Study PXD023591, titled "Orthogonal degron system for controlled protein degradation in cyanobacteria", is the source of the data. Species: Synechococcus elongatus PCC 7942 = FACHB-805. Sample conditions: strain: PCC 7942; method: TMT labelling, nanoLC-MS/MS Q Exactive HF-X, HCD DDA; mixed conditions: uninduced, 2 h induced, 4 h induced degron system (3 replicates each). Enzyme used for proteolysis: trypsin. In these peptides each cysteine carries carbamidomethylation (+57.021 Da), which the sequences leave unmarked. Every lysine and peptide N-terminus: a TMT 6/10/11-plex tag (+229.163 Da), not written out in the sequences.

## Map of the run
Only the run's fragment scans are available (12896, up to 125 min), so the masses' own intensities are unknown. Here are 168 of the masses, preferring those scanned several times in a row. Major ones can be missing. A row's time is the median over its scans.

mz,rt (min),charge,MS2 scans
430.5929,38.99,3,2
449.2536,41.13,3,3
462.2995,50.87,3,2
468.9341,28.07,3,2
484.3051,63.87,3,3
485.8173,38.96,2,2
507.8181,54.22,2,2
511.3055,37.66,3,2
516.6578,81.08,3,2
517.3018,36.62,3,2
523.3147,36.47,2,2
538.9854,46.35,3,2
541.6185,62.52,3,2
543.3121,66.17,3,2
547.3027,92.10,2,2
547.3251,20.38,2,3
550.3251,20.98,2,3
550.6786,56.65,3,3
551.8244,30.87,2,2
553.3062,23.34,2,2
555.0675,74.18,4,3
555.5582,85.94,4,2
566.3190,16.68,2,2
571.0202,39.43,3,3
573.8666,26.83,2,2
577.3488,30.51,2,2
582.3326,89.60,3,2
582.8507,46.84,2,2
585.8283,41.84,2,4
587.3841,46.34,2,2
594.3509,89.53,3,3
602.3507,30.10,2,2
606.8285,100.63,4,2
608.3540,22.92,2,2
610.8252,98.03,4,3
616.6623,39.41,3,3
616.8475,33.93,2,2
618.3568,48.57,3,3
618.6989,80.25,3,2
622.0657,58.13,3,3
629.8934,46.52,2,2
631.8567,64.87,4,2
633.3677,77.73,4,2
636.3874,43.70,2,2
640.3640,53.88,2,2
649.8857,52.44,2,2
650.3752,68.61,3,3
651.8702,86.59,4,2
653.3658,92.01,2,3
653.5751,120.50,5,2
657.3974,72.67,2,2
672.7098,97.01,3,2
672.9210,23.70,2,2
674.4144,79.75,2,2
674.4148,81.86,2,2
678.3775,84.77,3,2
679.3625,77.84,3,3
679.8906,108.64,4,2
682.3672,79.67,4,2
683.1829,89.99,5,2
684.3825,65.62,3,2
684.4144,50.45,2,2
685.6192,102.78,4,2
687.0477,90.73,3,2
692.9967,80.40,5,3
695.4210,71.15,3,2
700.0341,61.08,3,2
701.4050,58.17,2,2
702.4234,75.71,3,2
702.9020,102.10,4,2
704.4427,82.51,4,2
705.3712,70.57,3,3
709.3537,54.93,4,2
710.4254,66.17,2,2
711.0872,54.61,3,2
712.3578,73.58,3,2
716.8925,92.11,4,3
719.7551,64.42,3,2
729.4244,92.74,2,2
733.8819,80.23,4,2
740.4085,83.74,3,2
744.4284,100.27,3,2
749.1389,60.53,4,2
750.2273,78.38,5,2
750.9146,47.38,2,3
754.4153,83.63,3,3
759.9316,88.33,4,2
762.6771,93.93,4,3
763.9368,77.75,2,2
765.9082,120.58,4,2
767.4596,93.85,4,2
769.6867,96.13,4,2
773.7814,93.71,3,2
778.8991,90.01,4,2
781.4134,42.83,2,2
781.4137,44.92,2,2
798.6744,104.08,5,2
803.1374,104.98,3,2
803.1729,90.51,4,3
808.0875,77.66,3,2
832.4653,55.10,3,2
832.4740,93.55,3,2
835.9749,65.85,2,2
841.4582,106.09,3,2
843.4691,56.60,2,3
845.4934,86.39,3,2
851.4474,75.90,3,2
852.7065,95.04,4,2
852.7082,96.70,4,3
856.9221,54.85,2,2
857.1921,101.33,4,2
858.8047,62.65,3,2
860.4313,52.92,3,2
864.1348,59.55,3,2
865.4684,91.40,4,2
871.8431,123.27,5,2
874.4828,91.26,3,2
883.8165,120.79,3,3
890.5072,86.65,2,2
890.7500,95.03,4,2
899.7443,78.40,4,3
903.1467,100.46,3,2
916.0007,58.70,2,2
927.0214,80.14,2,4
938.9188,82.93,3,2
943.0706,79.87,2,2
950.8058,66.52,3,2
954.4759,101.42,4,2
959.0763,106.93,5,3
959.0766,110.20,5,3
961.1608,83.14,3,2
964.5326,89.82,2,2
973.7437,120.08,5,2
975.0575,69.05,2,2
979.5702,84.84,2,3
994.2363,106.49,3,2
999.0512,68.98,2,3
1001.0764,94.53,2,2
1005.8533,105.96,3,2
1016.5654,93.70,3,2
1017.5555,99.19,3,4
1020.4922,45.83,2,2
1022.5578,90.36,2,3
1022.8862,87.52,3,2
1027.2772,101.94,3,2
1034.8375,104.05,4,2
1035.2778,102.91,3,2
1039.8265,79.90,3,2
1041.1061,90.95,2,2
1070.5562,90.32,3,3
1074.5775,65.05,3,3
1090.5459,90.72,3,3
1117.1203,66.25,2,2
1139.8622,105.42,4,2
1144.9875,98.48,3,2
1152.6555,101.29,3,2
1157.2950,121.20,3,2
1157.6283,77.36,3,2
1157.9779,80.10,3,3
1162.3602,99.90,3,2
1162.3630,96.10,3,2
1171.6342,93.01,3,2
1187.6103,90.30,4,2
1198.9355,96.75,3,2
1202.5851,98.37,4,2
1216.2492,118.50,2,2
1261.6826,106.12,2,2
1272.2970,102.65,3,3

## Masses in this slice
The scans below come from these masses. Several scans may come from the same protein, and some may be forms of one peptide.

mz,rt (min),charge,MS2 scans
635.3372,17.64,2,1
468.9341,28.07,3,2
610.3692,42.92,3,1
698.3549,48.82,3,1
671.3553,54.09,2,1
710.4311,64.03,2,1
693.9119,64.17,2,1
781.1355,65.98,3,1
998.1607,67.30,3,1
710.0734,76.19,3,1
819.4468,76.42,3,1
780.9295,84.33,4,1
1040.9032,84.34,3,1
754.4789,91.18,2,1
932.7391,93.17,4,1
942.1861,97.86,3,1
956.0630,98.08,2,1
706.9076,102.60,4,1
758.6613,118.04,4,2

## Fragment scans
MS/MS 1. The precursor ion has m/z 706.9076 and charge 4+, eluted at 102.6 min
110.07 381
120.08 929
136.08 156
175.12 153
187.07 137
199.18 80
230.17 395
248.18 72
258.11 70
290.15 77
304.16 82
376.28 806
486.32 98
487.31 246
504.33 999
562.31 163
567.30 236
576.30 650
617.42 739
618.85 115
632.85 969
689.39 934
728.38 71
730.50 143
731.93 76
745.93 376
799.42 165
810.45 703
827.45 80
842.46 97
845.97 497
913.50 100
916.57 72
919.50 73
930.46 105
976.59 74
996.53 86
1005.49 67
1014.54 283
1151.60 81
Top hit: GLNQAEATHLLIEAFAGEILQK
Posterior probability: 99%
Lower-ranked matches: none
Peaks accounted for: 110.07 imm. H, 120.08 imm. F, 187.07 internal GE, 230.17 intact tag, 258.11 internal AGE, 376.28 y1, 486.32 a3, 487.31 y2-NH3, 504.33 y2, 567.30 b9-H2O^2+, 576.30 b9^2+, 617.42 y3, 632.85 b10^2+, 689.39 b11^2+, 730.50 y4, 745.93 b12^2+, 810.45 b13^2+, 842.46 b6, 845.97 b14^2+, 913.50 b7, 916.57 y6, 919.50 b15^2+, 996.53 b8-H2O, 1014.54 b8, 1151.60 b9

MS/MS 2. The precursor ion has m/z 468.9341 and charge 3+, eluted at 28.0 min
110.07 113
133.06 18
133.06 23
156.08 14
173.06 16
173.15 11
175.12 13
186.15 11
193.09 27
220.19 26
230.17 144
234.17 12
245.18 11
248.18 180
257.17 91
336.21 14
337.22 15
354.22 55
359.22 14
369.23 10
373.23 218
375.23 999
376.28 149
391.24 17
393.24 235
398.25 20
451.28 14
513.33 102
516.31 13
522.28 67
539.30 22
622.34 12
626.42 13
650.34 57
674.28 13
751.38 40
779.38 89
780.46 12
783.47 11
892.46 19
Top hit: YEQELHK
Posterior probability: 99%
Lower-ranked matches: none
Peaks accounted for: 110.07 imm. H, 230.17 intact tag, 257.17 y2^2+, 376.28 y1, 513.33 y2, 522.28 b2, 622.34 a3, 626.42 y3, 650.34 b3, 751.38 a4, 779.38 b4, 892.46 b5

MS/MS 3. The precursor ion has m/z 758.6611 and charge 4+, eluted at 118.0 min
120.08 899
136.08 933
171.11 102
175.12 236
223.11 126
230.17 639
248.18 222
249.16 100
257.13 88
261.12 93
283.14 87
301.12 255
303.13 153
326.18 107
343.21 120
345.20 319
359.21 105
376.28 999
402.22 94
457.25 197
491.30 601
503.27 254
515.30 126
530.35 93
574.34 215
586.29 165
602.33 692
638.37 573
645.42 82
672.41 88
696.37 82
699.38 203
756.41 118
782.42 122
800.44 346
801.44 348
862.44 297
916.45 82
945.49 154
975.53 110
Top hit: ESGVPTPPPYIQVLDSFIYLENPAR
Posterior probability: 90%
Lower-ranked matches: none
Peaks accounted for: 120.08 imm. F, 136.08 imm. Y, 175.12 y1, 230.17 intact tag, 261.12 internal PY, 326.18 y3-NH3, 343.21 y3, 359.21 b1, 457.25 y4, 503.27 b3, 574.34 a4, 586.29 y5, 602.33 b4, 696.37 internal PPPYIQ, 782.42 b6-H2O, 800.44 b6, 801.44 b6 M+1, 862.44 y7, 975.53 y8

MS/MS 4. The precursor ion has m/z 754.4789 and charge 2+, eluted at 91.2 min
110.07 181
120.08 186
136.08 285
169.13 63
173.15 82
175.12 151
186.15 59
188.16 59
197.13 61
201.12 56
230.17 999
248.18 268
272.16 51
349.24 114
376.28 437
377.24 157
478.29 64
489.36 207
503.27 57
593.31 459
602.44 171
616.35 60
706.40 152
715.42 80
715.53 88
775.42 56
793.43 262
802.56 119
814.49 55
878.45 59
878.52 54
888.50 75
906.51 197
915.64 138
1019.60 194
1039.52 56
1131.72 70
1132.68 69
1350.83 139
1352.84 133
Top hit: FTDLSLLLK
Posterior probability: 99%
Lower-ranked matches: none
Peaks accounted for: 120.08 imm. F, 201.12 internal LS, 230.17 intact tag, 349.24 a1, 376.28 y1, 377.24 b1, 478.29 b2, 489.36 y2, 593.31 b3, 602.44 y3, 706.40 b4, 715.53 y4, 775.42 b5-H2O, 793.43 b5, 802.56 y5, 878.52 a6, 888.50 b6-H2O, 906.51 b6, 915.64 y6, 1019.60 b7, 1131.72 y8, 1132.68 b8

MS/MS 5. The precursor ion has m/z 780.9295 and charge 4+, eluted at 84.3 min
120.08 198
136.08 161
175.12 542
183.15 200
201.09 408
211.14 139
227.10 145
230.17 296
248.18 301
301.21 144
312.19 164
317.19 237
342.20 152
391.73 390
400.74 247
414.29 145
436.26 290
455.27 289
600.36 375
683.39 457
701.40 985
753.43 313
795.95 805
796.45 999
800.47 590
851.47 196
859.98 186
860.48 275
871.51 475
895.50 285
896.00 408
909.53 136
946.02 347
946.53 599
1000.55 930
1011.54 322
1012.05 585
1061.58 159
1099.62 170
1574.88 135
Top hit: ALGETVAEVMTAQPLTIAADRPLPEAAR
Posterior probability: 99%
Lower-ranked matches: none
Peaks accounted for: 175.12 y1, 183.15 internal PL-CO, 201.09 internal AE, 211.14 internal PL, 227.10 internal PE, 230.17 intact tag, 301.21 b1, 312.19 internal PLT, 317.19 y3, 414.29 b2, 455.27 y8^2+, 600.36 b4, 683.39 b5-H2O, 701.40 b5, 753.43 y7, 795.95 y15^2+, 796.45 y15^2+ M+1, 800.47 b6, 851.47 y16-NH3^2+, 859.98 y16^2+, 860.48 y16^2+ M+1, 871.51 b7, 895.50 y17^2+, 896.00 y17^2+ M+1, 909.53 y8, 946.02 y18^2+, 946.53 y18^2+ M+1, 1000.55 b8, 1011.54 y19^2+, 1012.05 y19^2+ M+1, 1099.62 b9

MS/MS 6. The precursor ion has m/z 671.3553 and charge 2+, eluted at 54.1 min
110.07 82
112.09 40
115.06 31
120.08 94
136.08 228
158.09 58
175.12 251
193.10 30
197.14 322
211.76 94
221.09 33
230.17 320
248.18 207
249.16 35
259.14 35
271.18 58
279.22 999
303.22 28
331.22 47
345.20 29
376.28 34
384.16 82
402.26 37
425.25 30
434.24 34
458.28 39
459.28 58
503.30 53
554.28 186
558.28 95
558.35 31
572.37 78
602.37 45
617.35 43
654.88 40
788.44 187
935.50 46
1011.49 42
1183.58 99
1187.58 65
Top hit: TATVADFMTR
Posterior probability: 99%
Lower-ranked matches: none
Peaks accounted for: 112.09 imm. R-NH3, 120.08 imm. F, 158.09 y1-NH3, 175.12 y1, 230.17 intact tag, 259.14 y2-NH3, 303.22 a1, 331.22 b1, 402.26 b2, 503.30 b3, 554.28 y4, 602.37 b4, 788.44 b6, 935.50 b7, 1011.49 y9

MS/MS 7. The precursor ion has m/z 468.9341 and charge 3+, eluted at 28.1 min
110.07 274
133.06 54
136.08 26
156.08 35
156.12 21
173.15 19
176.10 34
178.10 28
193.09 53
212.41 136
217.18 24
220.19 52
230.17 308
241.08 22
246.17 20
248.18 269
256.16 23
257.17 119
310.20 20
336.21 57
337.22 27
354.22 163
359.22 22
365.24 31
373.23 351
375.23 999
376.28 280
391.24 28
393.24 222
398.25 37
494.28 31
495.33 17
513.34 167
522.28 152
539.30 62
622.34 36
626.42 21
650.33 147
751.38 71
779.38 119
The same precursor as scan 2 and at about the same time. Shared peaks include scan 2's b2, b3, b4, y1, y2, y2^2+ and y3.
Top hit: YEQELHK
Posterior probability: 99%
Lower-ranked matches: none
Peaks accounted for: 110.07 imm. H, 136.08 imm. Y, 230.17 intact tag, 257.17 y2^2+, 365.24 a1, 376.28 y1, 393.24 b1, 494.28 a2, 495.33 y2-H2O, 513.34 y2, 522.28 b2, 622.34 a3, 626.42 y3, 650.33 b3, 751.38 a4, 779.38 b4

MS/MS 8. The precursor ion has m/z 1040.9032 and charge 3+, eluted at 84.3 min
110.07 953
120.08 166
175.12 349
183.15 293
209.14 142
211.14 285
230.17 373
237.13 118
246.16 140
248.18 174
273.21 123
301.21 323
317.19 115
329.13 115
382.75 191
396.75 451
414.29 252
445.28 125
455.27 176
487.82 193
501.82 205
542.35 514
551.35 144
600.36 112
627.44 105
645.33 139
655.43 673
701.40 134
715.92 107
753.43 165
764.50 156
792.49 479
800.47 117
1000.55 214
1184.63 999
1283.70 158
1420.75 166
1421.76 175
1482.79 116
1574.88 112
Same neutral mass as scan 5, in a different charge state and at about the same time. Recurring here: that scan's b4, b5, b6, b8, y1, y3, y7 and y8^2+.
Top hit: ALGETVAEVMTAQPLTIAADRPLPEAAR
Posterior probability: 90%
Lower-ranked matches: none
Peaks accounted for: 175.12 y1, 230.17 intact tag, 246.16 y2, 273.21 a1, 301.21 b1, 317.19 y3, 414.29 b2, 455.27 y8^2+, 600.36 b4, 701.40 b5, 753.43 y7, 800.47 b6, 1000.55 b8

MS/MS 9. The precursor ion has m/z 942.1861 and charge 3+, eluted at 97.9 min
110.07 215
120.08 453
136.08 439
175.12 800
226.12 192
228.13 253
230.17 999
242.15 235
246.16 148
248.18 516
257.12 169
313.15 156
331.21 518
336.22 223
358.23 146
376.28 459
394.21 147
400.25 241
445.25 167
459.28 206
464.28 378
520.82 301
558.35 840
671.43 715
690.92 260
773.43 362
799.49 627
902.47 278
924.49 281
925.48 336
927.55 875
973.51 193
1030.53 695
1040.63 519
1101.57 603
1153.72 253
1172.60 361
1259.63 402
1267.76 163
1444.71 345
Top hit: QTVLQQLLNLGQSAAGAESLQAQAR
Posterior probability: 99%
Lower-ranked matches: none
Peaks accounted for: 175.12 y1, 228.13 internal LN, 230.17 intact tag, 242.15 internal LQ, 246.16 y2, 257.12 internal QQ, 358.23 b1, 445.25 y4, 459.28 b2, 558.35 b3, 671.43 b4, 773.43 y7, 799.49 b5, 902.47 y8, 927.55 b6, 973.51 y9, 1030.53 y10, 1040.63 b7, 1101.57 y11, 1153.72 b8, 1172.60 y12, 1259.63 y13, 1267.76 b9, 1444.71 y15

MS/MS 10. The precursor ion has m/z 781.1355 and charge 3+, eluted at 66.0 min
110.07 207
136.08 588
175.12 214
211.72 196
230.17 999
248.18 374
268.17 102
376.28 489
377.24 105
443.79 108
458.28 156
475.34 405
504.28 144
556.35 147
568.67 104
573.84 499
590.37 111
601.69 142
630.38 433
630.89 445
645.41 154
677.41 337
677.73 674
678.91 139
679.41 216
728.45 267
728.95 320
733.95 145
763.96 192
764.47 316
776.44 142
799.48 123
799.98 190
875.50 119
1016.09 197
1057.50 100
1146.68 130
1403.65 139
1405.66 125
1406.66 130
Top hit: IDAKPQLEIVADDVK
Posterior probability: 99%
Lower-ranked matches: none
Peaks accounted for: 230.17 intact tag, 376.28 y1, 443.79 b4^2+, 458.28 b2, 475.34 y2, 556.35 b6^2+, 590.37 y3, 677.41 b8^2+, 733.95 b9^2+, 776.44 y5, 875.50 y6

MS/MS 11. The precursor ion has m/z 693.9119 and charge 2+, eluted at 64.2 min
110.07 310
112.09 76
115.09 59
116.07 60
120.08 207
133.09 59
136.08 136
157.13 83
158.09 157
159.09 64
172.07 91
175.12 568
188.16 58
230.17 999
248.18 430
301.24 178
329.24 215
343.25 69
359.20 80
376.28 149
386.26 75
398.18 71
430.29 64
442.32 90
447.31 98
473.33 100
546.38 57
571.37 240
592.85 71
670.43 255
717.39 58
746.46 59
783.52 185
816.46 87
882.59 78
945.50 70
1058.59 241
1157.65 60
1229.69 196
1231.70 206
Top hit: VLEVIVQSDR
Posterior probability: 99%
Lower-ranked matches: none
Peaks accounted for: 112.09 imm. R-NH3, 158.09 y1-NH3, 175.12 y1, 230.17 intact tag, 301.24 a1, 329.24 b1, 442.32 b2, 571.37 b3, 670.43 b4, 717.39 y6, 783.52 b5, 816.46 y7, 882.59 b6, 945.50 y8, 1058.59 y9

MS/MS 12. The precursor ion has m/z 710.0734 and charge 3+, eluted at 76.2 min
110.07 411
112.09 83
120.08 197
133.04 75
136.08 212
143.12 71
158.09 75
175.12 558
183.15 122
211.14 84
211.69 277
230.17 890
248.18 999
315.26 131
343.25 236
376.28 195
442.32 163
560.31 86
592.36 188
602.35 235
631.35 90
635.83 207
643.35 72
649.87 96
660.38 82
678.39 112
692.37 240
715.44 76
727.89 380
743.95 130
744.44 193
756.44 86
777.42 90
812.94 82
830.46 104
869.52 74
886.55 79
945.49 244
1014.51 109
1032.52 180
Top hit: IVCIDDSPIILSELRR
Posterior probability: 99%
Lower-ranked matches: none
Peaks accounted for: 112.09 imm. R-NH3, 133.04 imm. C(cam), 158.09 y1-NH3, 175.12 y1, 230.17 intact tag, 315.26 a1, 343.25 b1, 442.32 b2, 592.36 y10^2+, 602.35 b3, 643.35 y5-NH3, 649.87 y11^2+, 660.38 y5, 715.44 b4, 756.44 y6-NH3, 830.46 b5, 869.52 y7-NH3, 886.55 y7, 945.49 b6, 1014.51 b7-H2O, 1032.52 b7

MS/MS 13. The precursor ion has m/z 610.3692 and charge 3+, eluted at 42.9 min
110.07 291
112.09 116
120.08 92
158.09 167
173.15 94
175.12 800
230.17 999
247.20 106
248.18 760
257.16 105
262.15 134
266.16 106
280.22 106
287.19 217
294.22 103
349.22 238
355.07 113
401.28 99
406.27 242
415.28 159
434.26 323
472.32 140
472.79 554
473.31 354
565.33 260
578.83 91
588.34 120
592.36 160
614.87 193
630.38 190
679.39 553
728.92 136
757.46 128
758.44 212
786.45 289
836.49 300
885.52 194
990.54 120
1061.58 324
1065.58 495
Top hit: KLEDQGVEVVVR
Posterior probability: 99%
Lower-ranked matches: none
Peaks accounted for: 112.09 imm. R-NH3, 158.09 y1-NH3, 175.12 y1, 230.17 intact tag, 257.16 y2-NH3, 294.22 b1^2+, 415.28 b3^2+, 434.26 y8-H2O^2+, 472.32 y4, 472.79 b4^2+, 565.33 b6^2+, 614.87 b7^2+, 679.39 b8^2+, 728.92 b9^2+, 757.46 y7, 885.52 y8

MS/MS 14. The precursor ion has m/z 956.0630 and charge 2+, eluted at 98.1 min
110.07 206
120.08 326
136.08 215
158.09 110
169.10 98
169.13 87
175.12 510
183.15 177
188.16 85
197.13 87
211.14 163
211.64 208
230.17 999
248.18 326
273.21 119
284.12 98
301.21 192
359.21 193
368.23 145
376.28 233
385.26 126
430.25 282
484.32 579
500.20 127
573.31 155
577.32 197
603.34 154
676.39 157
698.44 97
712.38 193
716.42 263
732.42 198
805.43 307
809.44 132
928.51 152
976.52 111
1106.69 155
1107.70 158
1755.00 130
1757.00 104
Top hit: AEFVEPLLLADVPLR
Posterior probability: 99%
Lower-ranked matches: none
Peaks accounted for: 120.08 imm. F, 158.09 y1-NH3, 175.12 y1, 230.17 intact tag, 273.21 a1, 301.21 b1, 368.23 y3-NH3, 385.26 y3, 430.25 b2, 484.32 y4, 577.32 b3, 676.39 b4, 805.43 b5, 1106.69 y10, 1107.70 y10 M+1

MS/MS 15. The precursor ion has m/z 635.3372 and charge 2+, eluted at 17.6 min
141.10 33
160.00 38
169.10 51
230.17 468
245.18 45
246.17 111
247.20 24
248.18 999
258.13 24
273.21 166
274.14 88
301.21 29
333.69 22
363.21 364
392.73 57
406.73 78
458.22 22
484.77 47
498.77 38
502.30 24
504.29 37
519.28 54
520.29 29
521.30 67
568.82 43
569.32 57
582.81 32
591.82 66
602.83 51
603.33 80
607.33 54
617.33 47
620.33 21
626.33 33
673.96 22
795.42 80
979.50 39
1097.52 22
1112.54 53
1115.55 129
Top hit: AERPEPSPAS
Posterior probability: 90%
Lower-ranked matches: none
Peaks accounted for: 230.17 intact tag, 273.21 a1, 274.14 y3, 301.21 b1, 406.73 b5^2+, 458.22 y5, 498.77 b7^2+, 569.32 b3-NH3, 582.81 b9^2+, 626.33 precursor-H2O^2+, 795.42 b5-NH3, 979.50 b7-NH3

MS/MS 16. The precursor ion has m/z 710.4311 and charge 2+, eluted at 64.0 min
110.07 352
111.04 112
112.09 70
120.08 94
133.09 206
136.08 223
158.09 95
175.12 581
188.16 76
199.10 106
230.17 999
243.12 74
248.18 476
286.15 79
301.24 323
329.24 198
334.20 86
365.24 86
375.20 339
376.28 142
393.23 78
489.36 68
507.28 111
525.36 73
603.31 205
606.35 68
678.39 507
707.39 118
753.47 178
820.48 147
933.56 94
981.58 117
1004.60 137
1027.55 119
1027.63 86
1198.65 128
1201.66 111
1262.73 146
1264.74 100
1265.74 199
Top hit: YNVTLLAIQR
Posterior probability: 99%
Lower-ranked matches: none
Peaks accounted for: 112.09 imm. R-NH3, 136.08 imm. Y, 158.09 y1-NH3, 175.12 y1, 230.17 intact tag, 286.15 y2-NH3, 365.24 a1, 393.23 b1, 507.28 b2, 606.35 b3, 707.39 b4, 820.48 b5, 933.56 b6, 1004.60 b7, 1027.63 y9

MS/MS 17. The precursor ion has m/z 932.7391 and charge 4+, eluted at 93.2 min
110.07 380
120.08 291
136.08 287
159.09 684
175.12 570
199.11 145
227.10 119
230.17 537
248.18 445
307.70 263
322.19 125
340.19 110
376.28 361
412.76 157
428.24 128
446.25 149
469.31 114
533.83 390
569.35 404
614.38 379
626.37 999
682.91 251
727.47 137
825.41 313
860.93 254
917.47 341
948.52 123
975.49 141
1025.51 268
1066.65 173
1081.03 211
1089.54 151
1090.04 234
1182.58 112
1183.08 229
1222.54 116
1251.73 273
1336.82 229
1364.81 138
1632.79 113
Top hit: RLDLPLEANLWQTDIAPTLVFTEETADRDR
Posterior probability: 99%
Lower-ranked matches: none
Peaks accounted for: 120.08 imm. F, 159.09 imm. W, 175.12 y1, 199.11 internal PT, 230.17 intact tag, 307.70 b3^2+, 340.19 internal PLE, 412.76 b5^2+, 428.24 y3-H2O, 446.25 y3, 469.31 b6^2+, 533.83 b7^2+, 569.35 b8^2+, 614.38 b3, 626.37 b9^2+, 682.91 b10^2+, 727.47 b4, 825.41 y14^2+, 860.93 y15^2+, 917.47 y16^2+, 1025.51 y18^2+, 1066.65 b7, 1081.03 y19-NH3^2+, 1089.54 y19^2+, 1090.04 y19^2+ M+1, 1182.58 y20^2+, 1183.08 y20^2+ M+1, 1222.54 y10-NH3, 1251.73 b9, 1336.82 a10, 1364.81 b10, 1632.79 y14-NH3

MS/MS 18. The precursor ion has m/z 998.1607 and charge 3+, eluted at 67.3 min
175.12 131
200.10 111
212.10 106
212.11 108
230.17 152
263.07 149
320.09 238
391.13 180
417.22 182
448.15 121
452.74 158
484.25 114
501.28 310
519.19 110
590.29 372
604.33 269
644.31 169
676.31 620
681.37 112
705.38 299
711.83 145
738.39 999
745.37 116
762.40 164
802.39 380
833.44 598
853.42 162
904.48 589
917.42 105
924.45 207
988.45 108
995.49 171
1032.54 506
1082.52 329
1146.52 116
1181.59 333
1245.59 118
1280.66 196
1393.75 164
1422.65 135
Top hit: KYRNPSNCYGEESNAVCEK
Posterior probability: 60%
Lower-ranked matches: YREAVRHYEQSVAIDPDQSSAWR (15%)
The fragments do not clearly separate these candidates.
Peaks accounted for, taking the likeliest candidate: 230.17 intact tag, 676.31 y10^2+

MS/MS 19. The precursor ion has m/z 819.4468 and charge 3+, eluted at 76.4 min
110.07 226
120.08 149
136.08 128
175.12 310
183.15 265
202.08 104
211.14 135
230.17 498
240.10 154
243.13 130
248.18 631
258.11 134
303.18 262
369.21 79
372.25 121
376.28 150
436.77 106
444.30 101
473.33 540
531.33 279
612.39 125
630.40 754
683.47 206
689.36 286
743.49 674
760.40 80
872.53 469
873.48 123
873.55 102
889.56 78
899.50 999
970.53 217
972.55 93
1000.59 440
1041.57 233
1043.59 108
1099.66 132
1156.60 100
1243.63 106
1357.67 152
Top hit: TLSVLEQVNSDAAPISAVEQR
Posterior probability: 99%
Lower-ranked matches: none
Peaks accounted for: 175.12 y1, 183.15 internal PI-CO, 202.08 internal NS, 211.14 internal PI, 230.17 intact tag, 240.10 internal EQ-H2O, 243.13 internal LE, 258.11 internal EQ, 303.18 y2, 369.21 internal APIS, 444.30 b2, 531.33 b3, 612.39 b4-H2O, 630.40 b4, 689.36 y6, 743.49 b5, 872.53 b6, 899.50 y8, 970.53 y9, 1000.59 b7, 1041.57 y10, 1099.66 b8, 1156.60 y11, 1243.63 y12, 1357.67 y13

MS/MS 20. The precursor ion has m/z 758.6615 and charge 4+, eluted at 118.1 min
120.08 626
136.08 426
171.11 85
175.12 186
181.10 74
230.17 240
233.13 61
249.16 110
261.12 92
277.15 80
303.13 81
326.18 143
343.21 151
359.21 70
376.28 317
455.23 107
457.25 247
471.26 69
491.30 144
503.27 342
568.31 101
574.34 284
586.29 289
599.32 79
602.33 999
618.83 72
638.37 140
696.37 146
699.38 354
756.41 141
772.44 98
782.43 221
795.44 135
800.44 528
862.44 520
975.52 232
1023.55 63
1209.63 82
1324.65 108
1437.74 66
Same precursor as scan 3 and at about the same time. Recurring here: that scan's b4, b6, y1, y3, y4, y5, y7 and y8.
Top hit: ESGVPTPPPYIQVLDSFIYLENPAR
Posterior probability: 90%
Lower-ranked matches: none
Peaks accounted for: 120.08 imm. F, 136.08 imm. Y, 175.12 y1, 230.17 intact tag, 233.13 internal PY-CO, 249.16 internal YI-CO, 261.12 internal PY, 277.15 internal YI, 326.18 y3-NH3, 343.21 y3, 359.21 b1, 455.23 internal PPPY, 457.25 y4, 471.26 internal PPYI, 503.27 b3, 568.31 internal PPPYI, 574.34 a4, 586.29 y5, 599.32 internal PPYIQ, 602.33 b4, 696.37 internal PPPYIQ, 772.44 a6, 782.43 b6-H2O, 800.44 b6, 862.44 y7, 975.52 y8, 1209.63 y10, 1324.65 y11, 1437.74 y12

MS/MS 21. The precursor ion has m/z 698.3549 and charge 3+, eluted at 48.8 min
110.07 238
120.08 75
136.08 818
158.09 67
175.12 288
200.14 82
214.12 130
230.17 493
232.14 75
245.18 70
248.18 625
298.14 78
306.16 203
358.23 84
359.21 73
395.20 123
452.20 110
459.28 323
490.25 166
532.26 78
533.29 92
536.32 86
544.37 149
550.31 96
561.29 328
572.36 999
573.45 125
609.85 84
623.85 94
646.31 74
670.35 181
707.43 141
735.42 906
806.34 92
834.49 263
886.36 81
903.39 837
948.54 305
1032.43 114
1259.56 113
Top hit: GATLYVNLEPCNHYGR
Posterior probability: 99%
Lower-ranked matches: none
Peaks accounted for: 110.07 imm. H, 136.08 imm. Y, 158.09 y1-NH3, 175.12 y1, 214.12 internal VN, 230.17 intact tag, 232.14 y2, 358.23 b2, 395.20 y3, 452.20 y7^2+, 459.28 b3, 532.26 y4, 544.37 a4, 572.36 b4, 646.31 y5, 707.43 a5, 735.42 b5, 806.34 y6, 834.49 b6, 886.36 y7-NH3, 903.39 y7, 948.54 b7, 1032.43 y8, 1259.56 y10

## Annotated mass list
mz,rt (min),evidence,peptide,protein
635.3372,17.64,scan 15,AERPEPSPAS,Iron-regulated ABC transporter permease protein SufD (Q31MF2)
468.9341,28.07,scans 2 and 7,YEQELHK,CBS (Q8GJL5)
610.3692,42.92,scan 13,KLEDQGVEVVVR,Riboflavin biosynthesis protein RibD (Q31RT4)
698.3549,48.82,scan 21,GATLYVNLEPCNHYGR,Riboflavin biosynthesis protein RibD (Q31RT4)
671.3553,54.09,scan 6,TATVADFMTR,CBS (Q8GJL5)
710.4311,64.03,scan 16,YNVTLLAIQR,TrkA family potassium uptake protein (Q31PA8)
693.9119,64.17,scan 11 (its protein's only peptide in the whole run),VLEVIVQSDR,Amidase enhancer-like (Q31PE4) (rests on one peptide)
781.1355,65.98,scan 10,IDAKPQLEIVADDVK,Iron-regulated ABC transporter permease protein SufD (Q31MF2)
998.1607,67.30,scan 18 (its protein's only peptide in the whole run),KYRNPSNCYGEESNAVCEK (uncertain),"A2M of Bos taurus, a contaminant, if the peptide is right (rests on one peptide)"
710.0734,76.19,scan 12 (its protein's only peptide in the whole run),IVCIDDSPIILSELRR,Response regulator receiver domain protein (CheY-like) (Q31PY4) (rests on one peptide)
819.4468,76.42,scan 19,TLSVLEQVNSDAAPISAVEQR,Iron-regulated ABC transporter permease protein SufD (Q31MF2)
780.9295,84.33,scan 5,ALGETVAEVMTAQPLTIAADRPLPEAAR,CBS (Q8GJL5)
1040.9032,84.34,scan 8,ALGETVAEVMTAQPLTIAADRPLPEAAR,CBS (Q8GJL5)
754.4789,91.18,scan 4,FTDLSLLLK,Iron-regulated ABC transporter permease protein SufD (Q31MF2)
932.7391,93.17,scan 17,RLDLPLEANLWQTDIAPTLVFTEETADRDR,Riboflavin biosynthesis protein RibD (Q31RT4)
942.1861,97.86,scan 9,QTVLQQLLNLGQSAAGAESLQAQAR,Iron-regulated ABC transporter permease protein SufD (Q31MF2)
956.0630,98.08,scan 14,AEFVEPLLLADVPLR,Iron-regulated ABC transporter permease protein SufD (Q31MF2)
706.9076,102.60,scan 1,GLNQAEATHLLIEAFAGEILQK,Iron-regulated ABC transporter permease protein SufD (Q31MF2)
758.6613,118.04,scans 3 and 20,ESGVPTPPPYIQVLDSFIYLENPAR,CBS (Q8GJL5)

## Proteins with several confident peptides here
- Scans 1, 4, 9, 10, 14, 15 and 19: 7 peptides of Iron-regulated ABC transporter permease protein SufD (Synpcc7942_1737, Q31MF2). These scans cover residues 2-47, 65-73, 85-99, 358-372, 394-415 and 433-442 of its 442 residues.
- Scans 2, 3, 5, 6, 7, 8 and 20: 4 peptides of CBS (SEM0025, Q8GJL5). These scans cover residues 2-11 and 59-118 of its 154 residues.
- Scans 13, 17 and 21: 3 peptides of Riboflavin biosynthesis protein RibD (Synpcc7942_0203, Q31RT4). These scans cover residues 67-82, 224-253 and 256-267 of its 368 residues.